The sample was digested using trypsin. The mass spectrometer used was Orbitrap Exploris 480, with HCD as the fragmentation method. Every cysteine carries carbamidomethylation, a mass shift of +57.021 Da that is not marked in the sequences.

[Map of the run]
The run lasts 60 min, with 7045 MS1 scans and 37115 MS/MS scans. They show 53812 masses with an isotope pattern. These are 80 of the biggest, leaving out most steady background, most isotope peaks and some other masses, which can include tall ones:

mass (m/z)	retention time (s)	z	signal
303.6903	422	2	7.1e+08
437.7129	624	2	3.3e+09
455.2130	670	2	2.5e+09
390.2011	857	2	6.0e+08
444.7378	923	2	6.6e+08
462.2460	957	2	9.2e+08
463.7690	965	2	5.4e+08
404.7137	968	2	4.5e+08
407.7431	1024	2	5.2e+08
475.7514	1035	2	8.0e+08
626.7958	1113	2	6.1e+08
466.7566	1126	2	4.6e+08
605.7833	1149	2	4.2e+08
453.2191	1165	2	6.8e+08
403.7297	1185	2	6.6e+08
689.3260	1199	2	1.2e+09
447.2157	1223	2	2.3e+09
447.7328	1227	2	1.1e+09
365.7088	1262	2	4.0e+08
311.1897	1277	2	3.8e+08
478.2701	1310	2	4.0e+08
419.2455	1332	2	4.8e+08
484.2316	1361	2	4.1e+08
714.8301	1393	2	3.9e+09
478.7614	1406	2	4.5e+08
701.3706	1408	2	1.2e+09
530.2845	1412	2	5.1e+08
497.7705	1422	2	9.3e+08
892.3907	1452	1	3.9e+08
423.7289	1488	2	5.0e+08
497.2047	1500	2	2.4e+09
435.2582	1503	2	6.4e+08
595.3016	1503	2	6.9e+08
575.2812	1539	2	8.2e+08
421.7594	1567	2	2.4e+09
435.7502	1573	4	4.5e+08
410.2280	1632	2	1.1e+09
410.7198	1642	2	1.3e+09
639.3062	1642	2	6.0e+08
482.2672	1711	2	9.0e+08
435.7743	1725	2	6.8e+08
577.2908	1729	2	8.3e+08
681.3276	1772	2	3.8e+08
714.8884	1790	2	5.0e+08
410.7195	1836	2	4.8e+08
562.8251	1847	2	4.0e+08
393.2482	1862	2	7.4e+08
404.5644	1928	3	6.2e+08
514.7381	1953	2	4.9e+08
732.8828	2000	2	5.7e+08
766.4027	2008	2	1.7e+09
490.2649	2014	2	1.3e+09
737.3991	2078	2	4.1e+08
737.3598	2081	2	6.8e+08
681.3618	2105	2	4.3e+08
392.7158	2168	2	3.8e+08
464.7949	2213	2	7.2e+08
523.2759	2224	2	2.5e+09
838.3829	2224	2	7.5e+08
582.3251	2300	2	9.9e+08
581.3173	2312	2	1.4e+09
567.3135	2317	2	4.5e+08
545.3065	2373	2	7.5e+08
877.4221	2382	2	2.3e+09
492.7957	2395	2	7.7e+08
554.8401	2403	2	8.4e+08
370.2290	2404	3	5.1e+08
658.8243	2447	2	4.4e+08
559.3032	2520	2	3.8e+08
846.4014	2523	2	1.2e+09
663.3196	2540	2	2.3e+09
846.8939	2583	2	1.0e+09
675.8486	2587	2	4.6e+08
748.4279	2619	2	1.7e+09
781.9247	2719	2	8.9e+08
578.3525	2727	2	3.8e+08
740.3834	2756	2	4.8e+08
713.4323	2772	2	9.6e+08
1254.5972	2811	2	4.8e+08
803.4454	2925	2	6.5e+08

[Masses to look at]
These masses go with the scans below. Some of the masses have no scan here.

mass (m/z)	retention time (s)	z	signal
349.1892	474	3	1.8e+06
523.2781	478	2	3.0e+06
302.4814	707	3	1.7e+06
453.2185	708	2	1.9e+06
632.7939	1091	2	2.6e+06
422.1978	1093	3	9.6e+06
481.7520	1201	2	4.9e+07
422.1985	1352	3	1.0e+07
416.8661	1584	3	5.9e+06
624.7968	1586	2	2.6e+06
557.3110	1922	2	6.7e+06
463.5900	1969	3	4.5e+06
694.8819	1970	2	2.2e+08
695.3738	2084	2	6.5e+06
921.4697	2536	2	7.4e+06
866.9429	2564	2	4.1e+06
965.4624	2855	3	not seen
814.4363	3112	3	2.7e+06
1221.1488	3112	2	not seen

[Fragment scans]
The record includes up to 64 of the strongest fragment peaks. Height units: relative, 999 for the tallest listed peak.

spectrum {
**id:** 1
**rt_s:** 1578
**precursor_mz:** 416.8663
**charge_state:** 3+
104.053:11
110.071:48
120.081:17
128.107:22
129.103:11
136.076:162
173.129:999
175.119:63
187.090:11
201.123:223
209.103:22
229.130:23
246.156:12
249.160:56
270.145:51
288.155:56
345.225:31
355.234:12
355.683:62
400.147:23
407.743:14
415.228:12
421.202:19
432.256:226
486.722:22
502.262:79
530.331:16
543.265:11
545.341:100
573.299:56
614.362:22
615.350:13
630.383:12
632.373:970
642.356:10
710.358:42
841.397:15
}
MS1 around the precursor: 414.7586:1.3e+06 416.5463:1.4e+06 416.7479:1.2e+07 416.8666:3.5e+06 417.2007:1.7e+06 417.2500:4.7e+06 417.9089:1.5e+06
Rank 1: YIMMHAPTER
Confidence in the match: confident, 99%
Peak annotations: imm. M 104.053, imm. H 110.071, imm. Y 136.076, y1 175.119, a2 249.160, y6++ 355.683, y7++ 421.202, y8++ 486.722, y4 502.262, y9++ 543.265, y5 573.299, y6 710.358, y7 841.397

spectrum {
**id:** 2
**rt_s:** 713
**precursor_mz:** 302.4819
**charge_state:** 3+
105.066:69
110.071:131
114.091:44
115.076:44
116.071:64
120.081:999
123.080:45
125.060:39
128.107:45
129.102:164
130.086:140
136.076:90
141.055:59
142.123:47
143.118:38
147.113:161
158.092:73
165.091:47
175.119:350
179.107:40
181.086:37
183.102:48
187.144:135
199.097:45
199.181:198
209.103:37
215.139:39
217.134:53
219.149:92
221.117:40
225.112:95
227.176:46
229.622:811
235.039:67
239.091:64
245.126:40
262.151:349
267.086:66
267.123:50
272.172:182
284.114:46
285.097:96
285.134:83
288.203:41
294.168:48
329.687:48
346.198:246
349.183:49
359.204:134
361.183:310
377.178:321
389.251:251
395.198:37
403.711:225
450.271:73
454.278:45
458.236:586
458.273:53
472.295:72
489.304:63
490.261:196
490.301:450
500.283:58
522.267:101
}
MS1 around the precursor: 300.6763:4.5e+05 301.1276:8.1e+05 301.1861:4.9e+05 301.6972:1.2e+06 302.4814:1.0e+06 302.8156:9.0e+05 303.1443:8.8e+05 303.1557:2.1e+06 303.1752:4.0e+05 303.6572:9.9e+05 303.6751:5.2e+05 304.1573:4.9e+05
Rank 1: SCAHFGVK
Confidence in the match: confident, 98%
Peak annotations: imm. H 110.071, imm. F 120.081, y1-H2O 129.102, y1-NH3 130.086, y1 147.113, y5++ 294.168, y6++ 329.687, y4 450.271

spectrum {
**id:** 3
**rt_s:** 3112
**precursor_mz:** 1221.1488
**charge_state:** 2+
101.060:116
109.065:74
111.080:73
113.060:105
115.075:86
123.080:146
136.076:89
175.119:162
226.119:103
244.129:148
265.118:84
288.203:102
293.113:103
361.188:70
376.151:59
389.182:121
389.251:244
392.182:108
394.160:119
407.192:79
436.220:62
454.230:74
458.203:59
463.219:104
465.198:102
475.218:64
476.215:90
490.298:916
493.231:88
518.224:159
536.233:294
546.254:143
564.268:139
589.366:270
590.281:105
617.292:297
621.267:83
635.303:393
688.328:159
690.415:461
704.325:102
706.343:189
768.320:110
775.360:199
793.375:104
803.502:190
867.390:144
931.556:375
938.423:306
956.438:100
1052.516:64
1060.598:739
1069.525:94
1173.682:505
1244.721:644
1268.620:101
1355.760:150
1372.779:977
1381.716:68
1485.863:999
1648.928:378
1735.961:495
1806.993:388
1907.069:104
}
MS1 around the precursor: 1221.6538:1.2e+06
Rank 1: AATYEVASYIQAIEQLTVTTLR
Confidence in the match: confident, 99%
Peak annotations: imm. Y 136.076, y1 175.119, b3-H2O 226.119, b3 244.129, int TY 265.118, y2 288.203, int YE 293.113, int TYE-H2O 376.151, b4-H2O 389.182, y3 389.251, int YEV 392.182, int TYE 394.160, b4 407.192, int YEVA 463.219, int ATYE 465.198, y4 490.298, int TYEV 493.231, b5-H2O 518.224, b5 536.233, y5 589.366, b6-H2O 617.292, b6 635.303, b7-H2O 688.328, y6 690.415, b7 706.343, b8-H2O 775.360, b8 793.375, y7 803.502, y8 931.556, b9-H2O 938.423, b9 956.438, y9 1060.598, b10 1069.525, y10 1173.682, y11 1244.721, b12 1268.620, y12-NH3 1355.760, y12 1372.779, y13 1485.863, y14 1648.928, y15 1735.961, y16 1806.993

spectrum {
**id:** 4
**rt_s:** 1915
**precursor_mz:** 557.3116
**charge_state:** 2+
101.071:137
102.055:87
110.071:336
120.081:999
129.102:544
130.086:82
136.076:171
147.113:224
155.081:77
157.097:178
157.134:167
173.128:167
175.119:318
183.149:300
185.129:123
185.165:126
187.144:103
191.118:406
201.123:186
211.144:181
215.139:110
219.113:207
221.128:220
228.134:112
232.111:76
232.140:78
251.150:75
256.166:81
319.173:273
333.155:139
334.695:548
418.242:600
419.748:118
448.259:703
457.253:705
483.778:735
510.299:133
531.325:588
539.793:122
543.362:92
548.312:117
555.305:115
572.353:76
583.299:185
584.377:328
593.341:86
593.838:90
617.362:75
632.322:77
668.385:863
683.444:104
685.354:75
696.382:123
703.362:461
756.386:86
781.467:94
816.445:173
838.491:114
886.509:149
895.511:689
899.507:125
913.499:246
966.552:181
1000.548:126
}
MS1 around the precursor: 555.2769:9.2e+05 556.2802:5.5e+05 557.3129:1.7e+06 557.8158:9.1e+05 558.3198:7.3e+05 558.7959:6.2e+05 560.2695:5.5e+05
Rank 1: FAGGLHLVSGR
Confidence in the match: fairly confident, 95%
Other contenders: FAGGLHIVSGR (doubtful, 5%)
I/L variants: identical fragment masses.
Peak annotations for the leading candidate: imm. H 110.071, imm. F 120.081, y1 175.119, a2 191.118, b2 219.113, int GGL 228.134, y2 232.140, int LH 251.150, y3 319.173, b4 333.155, y6++ 334.695, y4 418.242, y8++ 419.748, y9++ 448.259, y10++ 483.778, y5 531.325, prec-H2O++ 548.312, a6 555.305, b6 583.299, y6 668.385, b7 696.382, y7 781.467, y8 838.491, y9 895.511, y10 966.552

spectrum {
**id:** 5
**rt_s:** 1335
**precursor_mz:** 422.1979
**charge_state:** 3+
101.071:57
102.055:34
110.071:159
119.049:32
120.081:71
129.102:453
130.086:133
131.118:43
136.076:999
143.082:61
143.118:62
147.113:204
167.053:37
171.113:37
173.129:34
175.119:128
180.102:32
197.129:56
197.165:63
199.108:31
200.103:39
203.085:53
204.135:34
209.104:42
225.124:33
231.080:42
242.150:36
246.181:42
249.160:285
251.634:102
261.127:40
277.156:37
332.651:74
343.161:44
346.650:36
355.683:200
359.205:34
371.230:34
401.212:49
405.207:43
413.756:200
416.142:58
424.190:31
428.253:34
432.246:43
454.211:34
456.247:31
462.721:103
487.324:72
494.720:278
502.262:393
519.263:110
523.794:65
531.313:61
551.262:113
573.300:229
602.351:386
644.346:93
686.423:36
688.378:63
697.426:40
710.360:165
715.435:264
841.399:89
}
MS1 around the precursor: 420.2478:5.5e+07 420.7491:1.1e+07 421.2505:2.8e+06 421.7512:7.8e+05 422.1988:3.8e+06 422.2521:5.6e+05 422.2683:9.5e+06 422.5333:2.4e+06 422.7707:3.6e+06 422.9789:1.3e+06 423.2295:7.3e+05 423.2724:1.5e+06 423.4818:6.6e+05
Compared with scan 1, the neutral mass is about 15.99 Da heavier. Shared peaks include scan 1's y1, y4, y5, y6, y6++ and y7. Shifted by that mass, divided by the ion's charge: scan 1's y8++ to 494.720, y9++ to 551.262.
Rank 1: YIM[+15.9949]MHAPTER
Confidence in the match: confident, 98%
Peak annotations: imm. E 102.055, imm. H 110.071, imm. Y 136.076, int PT-CO 171.113, y1 175.119, int PT 199.108, int HA 209.104, a2 249.160, y4++ 251.634, int IM[+15.9949] 261.127, b2 277.156, b5++ 346.650, y6++ 355.683, y3 405.207, int M[+15.9949]MH 416.142, b3 424.190, y8-CH4SO++ 462.721, y8++ 494.720, y4 502.262, y9-CH4SO++ 519.263, y9++ 551.262, y5 573.300, y6 710.360, y7 841.399
Further peaks fit a co-eluting peptide: KIDGLGIK (2+, m/z 422.27): y1 147.113, y5 487.324, y6 602.351, b7 697.426, y7 715.435

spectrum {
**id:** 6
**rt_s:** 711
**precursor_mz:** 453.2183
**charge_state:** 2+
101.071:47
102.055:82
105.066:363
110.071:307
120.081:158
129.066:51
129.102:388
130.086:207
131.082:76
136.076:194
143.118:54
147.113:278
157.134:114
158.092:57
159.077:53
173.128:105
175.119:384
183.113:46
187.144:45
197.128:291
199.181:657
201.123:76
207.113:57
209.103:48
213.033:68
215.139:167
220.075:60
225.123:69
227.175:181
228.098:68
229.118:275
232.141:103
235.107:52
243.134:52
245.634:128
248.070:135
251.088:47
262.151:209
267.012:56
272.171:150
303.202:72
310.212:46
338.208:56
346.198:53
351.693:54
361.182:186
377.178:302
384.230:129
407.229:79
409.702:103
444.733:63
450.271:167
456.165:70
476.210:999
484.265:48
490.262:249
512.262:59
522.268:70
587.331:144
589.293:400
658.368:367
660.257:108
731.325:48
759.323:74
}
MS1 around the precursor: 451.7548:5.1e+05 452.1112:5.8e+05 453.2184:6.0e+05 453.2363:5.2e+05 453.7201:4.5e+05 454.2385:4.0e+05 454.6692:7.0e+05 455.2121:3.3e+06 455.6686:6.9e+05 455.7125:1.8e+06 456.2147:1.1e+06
Rank 1: SCAHFGVK
Confidence in the match: confident, 99%
Peak annotations: imm. H 110.071, imm. F 120.081, y1-H2O 129.102, y1-NH3 130.086, y1 147.113, a2 220.075, b2 248.070, y3 303.202, y7++ 409.702, y4 450.271, b4 456.165, y5 587.331, y6 658.368, b6 660.257, a7 731.325, b7 759.323

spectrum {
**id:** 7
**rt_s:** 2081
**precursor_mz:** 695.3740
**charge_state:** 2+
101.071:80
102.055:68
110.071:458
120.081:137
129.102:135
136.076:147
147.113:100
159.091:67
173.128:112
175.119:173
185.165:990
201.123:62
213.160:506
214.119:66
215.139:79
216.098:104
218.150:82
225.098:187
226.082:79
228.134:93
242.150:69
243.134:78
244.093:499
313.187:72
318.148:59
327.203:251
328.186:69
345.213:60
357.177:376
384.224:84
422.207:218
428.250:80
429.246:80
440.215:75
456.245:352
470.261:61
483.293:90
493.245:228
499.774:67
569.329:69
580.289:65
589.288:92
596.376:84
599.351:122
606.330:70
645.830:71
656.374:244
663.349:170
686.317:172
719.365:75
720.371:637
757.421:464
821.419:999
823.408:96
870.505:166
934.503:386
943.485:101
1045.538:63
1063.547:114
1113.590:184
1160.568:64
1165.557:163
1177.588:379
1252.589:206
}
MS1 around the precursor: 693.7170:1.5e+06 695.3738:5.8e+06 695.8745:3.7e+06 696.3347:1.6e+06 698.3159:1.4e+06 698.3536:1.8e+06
Rank 1: VINQ[+0.9840]LTGGLAGM[+15.9949]AK
Confidence in the match: fairly confident, 95%
Peak annotations: y1-H2O 129.102, y1 147.113, a2 185.165, y2-NH3 201.123, b2 213.160, int LT 215.139, int TGG 216.098, y2 218.150, int IN 228.134, int GLA 242.150, int Q[+0.9840]L 243.134, int NQ[+0.9840] 244.093, b3 327.203, int INQ[+0.9840] 357.177, y4 422.207, a4 428.250, y5-CH4SO 429.246, b4 456.245, int INQ[+0.9840]L 470.261, y5 493.245, b5 569.329, y12-H2O++ 580.289, y7-CH4SO 599.351, y6 606.330, y8-CH4SO 656.374, y7 663.349, y8 720.371, y9-CH4SO 757.421, y9 821.419, y10-CH4SO 870.505, y10 934.503, y11-H2O 1045.538, y11 1063.547, y12-CH4SO 1113.590, y12-NH3 1160.568, y12 1177.588

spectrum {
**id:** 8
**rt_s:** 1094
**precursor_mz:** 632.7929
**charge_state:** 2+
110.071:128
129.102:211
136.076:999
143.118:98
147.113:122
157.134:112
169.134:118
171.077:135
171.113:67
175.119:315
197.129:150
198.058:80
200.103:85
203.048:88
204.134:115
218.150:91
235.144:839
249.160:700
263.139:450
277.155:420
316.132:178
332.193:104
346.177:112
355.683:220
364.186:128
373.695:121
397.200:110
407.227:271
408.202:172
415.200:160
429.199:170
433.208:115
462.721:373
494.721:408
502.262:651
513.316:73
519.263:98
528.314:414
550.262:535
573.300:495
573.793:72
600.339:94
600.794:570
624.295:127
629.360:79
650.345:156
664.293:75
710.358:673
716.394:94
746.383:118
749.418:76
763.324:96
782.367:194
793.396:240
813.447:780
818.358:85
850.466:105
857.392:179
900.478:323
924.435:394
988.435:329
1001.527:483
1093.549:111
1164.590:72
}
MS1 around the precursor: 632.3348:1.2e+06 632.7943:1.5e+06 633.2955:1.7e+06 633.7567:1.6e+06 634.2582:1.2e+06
Same neutral mass as scan 5, in a different charge state, but 4 min earlier. A modification may sit on another residue here, which would move the fragments between the two sites. The peaks in common include scan 5's b2, y1, y4, y5, y6, y6++ and y8++.
Rank 1: YIMM[+15.9949]HAPTER
Confidence in the match: confident, 99%
Peak annotations: imm. H 110.071, imm. Y 136.076, y1 175.119, a2 249.160, b2 277.155, y6++ 355.683, y7-CH4SO++ 397.200, y7++ 429.199, y8-CH4SO++ 462.721, y8++ 494.721, y4 502.262, y5 573.300, prec-CH4SO++ 600.794, y6 710.358, b6 763.324, y7-CH4SO 793.396, y7 857.392, y8-CH4SO 924.435, y8 988.435
Further peaks fit a co-eluting peptide: VYTSPSTPVQGK (2+, m/z 632.33): y1 147.113, y2 204.134, b2 263.139, y3 332.193, b3 364.186, y5 528.314, y6 629.360, y7 716.394, y8 813.447, y9 900.478, y10 1001.527, y11 1164.590

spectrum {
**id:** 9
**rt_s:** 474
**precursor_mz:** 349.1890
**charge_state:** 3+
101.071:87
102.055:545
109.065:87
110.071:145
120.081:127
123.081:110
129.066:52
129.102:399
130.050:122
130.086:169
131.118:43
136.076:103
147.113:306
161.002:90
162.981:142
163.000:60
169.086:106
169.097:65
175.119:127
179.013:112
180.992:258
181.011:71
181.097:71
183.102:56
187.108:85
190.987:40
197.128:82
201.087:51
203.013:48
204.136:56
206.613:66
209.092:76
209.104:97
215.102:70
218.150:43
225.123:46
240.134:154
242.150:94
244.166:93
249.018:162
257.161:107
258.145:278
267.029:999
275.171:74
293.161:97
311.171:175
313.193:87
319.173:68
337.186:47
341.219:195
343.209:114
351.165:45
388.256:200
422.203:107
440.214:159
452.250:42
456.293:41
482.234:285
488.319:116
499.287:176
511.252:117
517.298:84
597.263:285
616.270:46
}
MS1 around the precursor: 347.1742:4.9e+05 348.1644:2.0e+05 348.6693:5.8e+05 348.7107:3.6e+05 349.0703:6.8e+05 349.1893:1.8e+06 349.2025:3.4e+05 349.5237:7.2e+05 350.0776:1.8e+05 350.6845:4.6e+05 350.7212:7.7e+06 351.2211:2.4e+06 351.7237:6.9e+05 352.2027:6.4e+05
Rank 1: EKAEAELQK
Confidence in the match: confident, 99%
Peak annotations: imm. Q 101.071, a1 102.055, y1-H2O 129.102, y1-NH3 130.086, y1 147.113, b2-H2O 240.134, y2-H2O 257.161, b2 258.145, y2 275.171, b3-H2O 311.171, y3 388.256, b4-H2O 440.214, y4-H2O 499.287, b5-H2O 511.252, y4 517.298

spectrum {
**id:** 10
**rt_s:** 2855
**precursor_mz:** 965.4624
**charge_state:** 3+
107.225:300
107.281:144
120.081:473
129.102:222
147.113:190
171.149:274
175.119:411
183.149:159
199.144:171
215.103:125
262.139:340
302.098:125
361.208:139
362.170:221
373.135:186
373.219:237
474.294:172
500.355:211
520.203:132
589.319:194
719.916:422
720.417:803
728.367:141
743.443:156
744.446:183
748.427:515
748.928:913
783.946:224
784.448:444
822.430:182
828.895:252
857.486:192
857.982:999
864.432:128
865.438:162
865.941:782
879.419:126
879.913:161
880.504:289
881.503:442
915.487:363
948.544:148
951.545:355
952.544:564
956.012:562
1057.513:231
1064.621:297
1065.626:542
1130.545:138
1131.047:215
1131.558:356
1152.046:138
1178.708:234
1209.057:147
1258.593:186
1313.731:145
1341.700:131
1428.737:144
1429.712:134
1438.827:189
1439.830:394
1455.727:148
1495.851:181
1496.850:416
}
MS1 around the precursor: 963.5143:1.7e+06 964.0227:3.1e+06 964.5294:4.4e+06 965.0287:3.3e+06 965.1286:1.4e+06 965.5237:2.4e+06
Rank 1: unknown

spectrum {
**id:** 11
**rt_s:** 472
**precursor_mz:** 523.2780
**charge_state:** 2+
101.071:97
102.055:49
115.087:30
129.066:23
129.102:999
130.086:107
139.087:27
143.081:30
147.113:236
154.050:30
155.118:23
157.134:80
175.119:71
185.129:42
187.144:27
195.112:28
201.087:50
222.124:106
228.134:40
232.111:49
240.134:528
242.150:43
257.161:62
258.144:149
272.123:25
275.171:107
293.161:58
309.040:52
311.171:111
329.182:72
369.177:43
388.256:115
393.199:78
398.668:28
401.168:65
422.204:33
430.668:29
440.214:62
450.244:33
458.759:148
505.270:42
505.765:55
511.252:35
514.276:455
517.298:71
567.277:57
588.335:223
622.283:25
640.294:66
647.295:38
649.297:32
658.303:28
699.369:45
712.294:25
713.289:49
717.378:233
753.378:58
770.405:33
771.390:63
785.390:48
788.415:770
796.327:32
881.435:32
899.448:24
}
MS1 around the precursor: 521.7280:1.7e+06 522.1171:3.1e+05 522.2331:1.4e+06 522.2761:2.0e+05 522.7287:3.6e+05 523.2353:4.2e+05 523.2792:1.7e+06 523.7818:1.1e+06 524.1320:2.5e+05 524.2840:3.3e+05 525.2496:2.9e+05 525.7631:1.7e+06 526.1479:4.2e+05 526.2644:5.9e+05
The same neutral mass as scan 9, at another charge and at about the same time. The peaks in common include scan 9's b2, y1, y2, y3 and y4.
Rank 1: EKAEAELQK
Confidence in the match: confident, 99%
Peak annotations: imm. Q 101.071, a1 102.055, y1-H2O 129.102, y1-NH3 130.086, y1 147.113, int AE 201.087, b2-H2O 240.134, int LQ 242.150, y2-H2O 257.161, b2 258.144, int AEA 272.123, y2 275.171, b3-H2O 311.171, b3 329.182, y3 388.256, int AEAE 401.168, b4-H2O 440.214, y8-NH3++ 450.244, y8++ 458.759, b5-H2O 511.252, prec-H2O++ 514.276, y4 517.298, y5 588.335, b6-H2O 640.294, b6 658.303, y6-H2O 699.369, y6 717.378, b7-H2O 753.378, y7-H2O 770.405, b7 771.390, y7 788.415, b8-H2O 881.435, b8 899.448

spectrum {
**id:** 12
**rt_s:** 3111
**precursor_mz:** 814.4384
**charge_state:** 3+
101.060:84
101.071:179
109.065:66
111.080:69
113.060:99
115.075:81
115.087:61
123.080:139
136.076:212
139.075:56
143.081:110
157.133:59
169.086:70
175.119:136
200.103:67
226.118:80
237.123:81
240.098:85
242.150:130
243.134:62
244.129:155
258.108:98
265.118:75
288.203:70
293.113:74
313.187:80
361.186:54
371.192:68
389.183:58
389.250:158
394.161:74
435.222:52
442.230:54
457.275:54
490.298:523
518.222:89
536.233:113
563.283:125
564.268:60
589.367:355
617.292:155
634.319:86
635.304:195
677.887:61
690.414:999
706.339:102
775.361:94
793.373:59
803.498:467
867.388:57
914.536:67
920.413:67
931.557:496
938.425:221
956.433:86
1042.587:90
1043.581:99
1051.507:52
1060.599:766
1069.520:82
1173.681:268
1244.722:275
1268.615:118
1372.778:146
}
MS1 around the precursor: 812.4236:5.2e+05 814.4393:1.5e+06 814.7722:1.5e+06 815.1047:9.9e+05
Same neutral mass as scan 3, in a different charge state and at about the same time. Shared peaks include that scan's y5, y6, y7, y8, y9, y10, y11 and y12.
Rank 1: AATYEVASYIQAIEQLTVTTLR
Confidence in the match: confident, 99%
Peak annotations: imm. Q 101.071, a2 115.087, imm. Y 136.076, b2 143.081, y1 175.119, int QA 200.103, b3-H2O 226.118, int TY-CO 237.123, int EQ-H2O 240.098, int IQ 242.150, int IE 243.134, b3 244.129, int EQ 258.108, int TY 265.118, y2 288.203, int YE 293.113, int IQA 313.187, int IEQ 371.192, b4-H2O 389.183, y3 389.250, int TYE 394.161, int ASYI 435.222, int QAIE 442.230, y8-H2O++ 457.275, y4 490.298, b5-H2O 518.222, b5 536.233, y5 589.367, b6-H2O 617.292, b6 635.304, y12-H2O++ 677.887, y6 690.414, b7 706.339, b8-H2O 775.361, b8 793.373, y7 803.498, y8-NH3 914.536, y8 931.557, b9-H2O 938.425, b9 956.433, y9-H2O 1042.587, y9-NH3 1043.581, b10-H2O 1051.507, y9 1060.599, b10 1069.520, y10 1173.681, y11 1244.722, b12 1268.615, y12 1372.778

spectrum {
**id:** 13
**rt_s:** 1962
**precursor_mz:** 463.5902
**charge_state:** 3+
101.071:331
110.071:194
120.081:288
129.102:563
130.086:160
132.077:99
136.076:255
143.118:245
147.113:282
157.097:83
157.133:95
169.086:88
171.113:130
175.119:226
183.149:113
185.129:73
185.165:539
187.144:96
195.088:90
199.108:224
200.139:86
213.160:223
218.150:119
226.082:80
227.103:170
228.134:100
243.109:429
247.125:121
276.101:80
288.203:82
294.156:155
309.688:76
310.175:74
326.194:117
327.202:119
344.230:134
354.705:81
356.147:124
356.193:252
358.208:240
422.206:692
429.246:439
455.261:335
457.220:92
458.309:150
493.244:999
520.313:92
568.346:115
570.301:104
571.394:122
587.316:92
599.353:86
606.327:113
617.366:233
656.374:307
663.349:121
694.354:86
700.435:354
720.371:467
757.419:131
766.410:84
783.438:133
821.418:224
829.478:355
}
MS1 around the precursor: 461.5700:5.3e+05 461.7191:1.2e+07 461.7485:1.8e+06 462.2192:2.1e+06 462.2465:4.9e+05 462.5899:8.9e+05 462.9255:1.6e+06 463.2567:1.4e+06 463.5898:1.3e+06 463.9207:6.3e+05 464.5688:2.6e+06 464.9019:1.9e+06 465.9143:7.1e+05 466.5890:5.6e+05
Relative to scan 7, this peptide measures about 0.98 Da lighter. The peaks in common include scan 7's y1, y2, y4, y5, y6, y7, y8 and y9. Moved by the same mass: scan 7's b4 to 455.261, b5 to 568.346.
Rank 1: VINQLTGGLAGM[+15.9949]AK
Confidence in the match: confident, 99%
Peak annotations: imm. Q 101.071, y1-H2O 129.102, y1-NH3 130.086, y1 147.113, a2 185.165, y2-H2O 200.139, b2 213.160, y2 218.150, int GGL 228.134, y5++ 247.125, int AGM[+15.9949] 276.101, b3-NH3 310.175, b3 327.202, int INQ 356.193, y4-CH4SO 358.208, y4 422.206, y5-CH4SO 429.246, b4 455.261, y5 493.244, b5 568.346, y7-CH4SO 599.353, y6 606.327, y8-CH4SO 656.374, y7 663.349, y8 720.371, y9-CH4SO 757.419, b8-NH3 766.410, b8 783.438, y9 821.418

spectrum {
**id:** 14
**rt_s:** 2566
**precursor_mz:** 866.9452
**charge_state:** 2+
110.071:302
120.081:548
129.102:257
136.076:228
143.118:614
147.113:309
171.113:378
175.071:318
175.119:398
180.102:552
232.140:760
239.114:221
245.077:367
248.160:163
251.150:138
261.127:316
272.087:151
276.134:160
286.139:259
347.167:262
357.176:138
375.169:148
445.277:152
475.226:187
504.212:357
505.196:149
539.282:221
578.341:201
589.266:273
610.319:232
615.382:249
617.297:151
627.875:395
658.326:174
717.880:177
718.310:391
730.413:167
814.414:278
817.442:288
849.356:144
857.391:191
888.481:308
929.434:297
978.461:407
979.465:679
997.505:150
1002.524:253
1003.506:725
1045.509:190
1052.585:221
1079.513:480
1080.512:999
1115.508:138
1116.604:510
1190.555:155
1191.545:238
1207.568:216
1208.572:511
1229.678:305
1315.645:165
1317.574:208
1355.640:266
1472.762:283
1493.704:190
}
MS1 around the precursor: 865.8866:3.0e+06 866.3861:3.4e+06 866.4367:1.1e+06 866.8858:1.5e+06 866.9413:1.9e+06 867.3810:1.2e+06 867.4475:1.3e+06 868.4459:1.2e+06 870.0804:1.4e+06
Rank 1: no confident match
A peptide near this m/z would explain some peaks: LM[+15.9949]NELLDASNGLGAAVK (2+, m/z 866.45): y1 147.113, b2 261.127, b3 375.169, y5 445.277, b4 504.212, y7 615.382, b5 617.297, y11 1002.524

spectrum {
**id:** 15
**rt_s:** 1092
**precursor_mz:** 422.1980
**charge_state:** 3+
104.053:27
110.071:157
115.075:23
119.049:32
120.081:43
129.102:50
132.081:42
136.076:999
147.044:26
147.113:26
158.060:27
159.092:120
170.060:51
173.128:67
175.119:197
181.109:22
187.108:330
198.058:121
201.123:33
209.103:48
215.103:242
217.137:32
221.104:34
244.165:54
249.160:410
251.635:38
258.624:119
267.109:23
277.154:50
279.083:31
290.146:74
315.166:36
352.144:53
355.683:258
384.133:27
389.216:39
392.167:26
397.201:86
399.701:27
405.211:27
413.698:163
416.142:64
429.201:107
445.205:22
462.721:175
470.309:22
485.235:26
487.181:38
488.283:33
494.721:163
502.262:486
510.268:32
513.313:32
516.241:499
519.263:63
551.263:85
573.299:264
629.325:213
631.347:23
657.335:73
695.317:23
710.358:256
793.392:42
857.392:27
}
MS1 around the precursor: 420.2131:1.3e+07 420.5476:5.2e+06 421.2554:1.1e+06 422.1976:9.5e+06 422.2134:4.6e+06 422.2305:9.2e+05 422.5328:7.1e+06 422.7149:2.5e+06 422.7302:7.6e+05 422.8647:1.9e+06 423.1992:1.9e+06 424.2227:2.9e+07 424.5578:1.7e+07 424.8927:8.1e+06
The same precursor as scan 5, but 4 min earlier. A modification may sit on another residue here, which would move the fragments between the two sites. Shared peaks include that scan's y3, y4, y4++, y5, y6, y6++, y8++ and y9++.
Rank 1: YIMM[+15.9949]HAPTER
Confidence in the match: confident, 98%
Peak annotations: imm. M 104.053, imm. H 110.071, imm. Y 136.076, y1 175.119, int HA-CO 181.109, int HA 209.103, a2 249.160, y4++ 251.635, b2 277.154, int MM[+15.9949] 279.083, y6++ 355.683, int IMM[+15.9949] 392.167, y7-CH4SO++ 397.201, y3 405.211, int MM[+15.9949]H 416.142, y7++ 429.201, y8-CH4SO++ 462.721, y4-NH3 485.235, int MM[+15.9949]HA 487.181, y8++ 494.721, y4 502.262, y9-CH4SO++ 519.263, y9++ 551.263, y5 573.299, y6 710.358, y7-CH4SO 793.392, y7 857.392

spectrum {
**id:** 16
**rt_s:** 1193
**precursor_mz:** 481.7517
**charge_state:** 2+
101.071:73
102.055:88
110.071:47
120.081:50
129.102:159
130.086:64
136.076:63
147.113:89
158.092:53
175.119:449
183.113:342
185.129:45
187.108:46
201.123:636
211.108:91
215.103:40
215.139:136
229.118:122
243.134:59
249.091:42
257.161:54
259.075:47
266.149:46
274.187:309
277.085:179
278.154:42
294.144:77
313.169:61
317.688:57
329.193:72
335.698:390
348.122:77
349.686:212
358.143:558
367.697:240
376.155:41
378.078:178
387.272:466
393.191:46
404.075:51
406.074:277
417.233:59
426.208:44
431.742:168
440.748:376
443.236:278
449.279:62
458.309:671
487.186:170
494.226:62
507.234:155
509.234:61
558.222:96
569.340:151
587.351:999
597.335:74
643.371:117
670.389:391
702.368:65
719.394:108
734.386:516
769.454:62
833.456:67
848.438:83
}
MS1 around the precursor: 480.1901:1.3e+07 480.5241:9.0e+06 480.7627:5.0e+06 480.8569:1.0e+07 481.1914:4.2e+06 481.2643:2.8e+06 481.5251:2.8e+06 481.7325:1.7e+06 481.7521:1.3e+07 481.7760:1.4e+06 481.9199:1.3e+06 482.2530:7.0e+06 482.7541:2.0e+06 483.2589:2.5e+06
Rank 1: EVM[+15.9949]EALVR
Confidence in the match: confident, 99%
Peak annotations: a1 102.055, y1-NH3 158.092, y1 175.119, int AL 185.129, a2 201.123, b2-H2O 211.108, b2 229.118, int M[+15.9949]E-CO 249.091, y2-NH3 257.161, int M[+15.9949]E-H2O 259.075, y2 274.187, int M[+15.9949]E 277.085, y6-CH4SO++ 335.698, int M[+15.9949]EA 348.122, b3-H2O 358.143, y6++ 367.697, b3 376.155, y3 387.272, y7++ 417.233, y4 458.309, b4-H2O 487.186, b5-H2O 558.222, y5-H2O 569.340, y5 587.351, y6-CH4SO 670.389, y6 734.386, y7-CH4SO 769.454, y7 833.456

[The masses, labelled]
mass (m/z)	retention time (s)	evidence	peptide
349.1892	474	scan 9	EKAEAELQK
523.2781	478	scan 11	EKAEAELQK
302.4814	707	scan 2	SCAHFGVK
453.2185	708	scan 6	SCAHFGVK
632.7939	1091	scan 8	YIMM[+15.9949]HAPTER
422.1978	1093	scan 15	YIMM[+15.9949]HAPTER
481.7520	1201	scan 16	EVM[+15.9949]EALVR
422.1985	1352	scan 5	YIM[+15.9949]MHAPTER
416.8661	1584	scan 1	YIMMHAPTER
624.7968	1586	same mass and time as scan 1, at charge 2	YIMMHAPTER
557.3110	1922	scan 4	FAGGLHLVSGR
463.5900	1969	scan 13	VINQLTGGLAGM[+15.9949]AK
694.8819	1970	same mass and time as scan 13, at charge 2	VINQLTGGLAGM[+15.9949]AK
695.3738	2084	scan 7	VINQ[+0.9840]LTGGLAGM[+15.9949]AK
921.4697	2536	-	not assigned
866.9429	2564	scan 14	not assigned
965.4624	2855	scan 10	not assigned
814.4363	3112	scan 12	AATYEVASYIQAIEQLTVTTLR
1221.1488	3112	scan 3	AATYEVASYIQAIEQLTVTTLR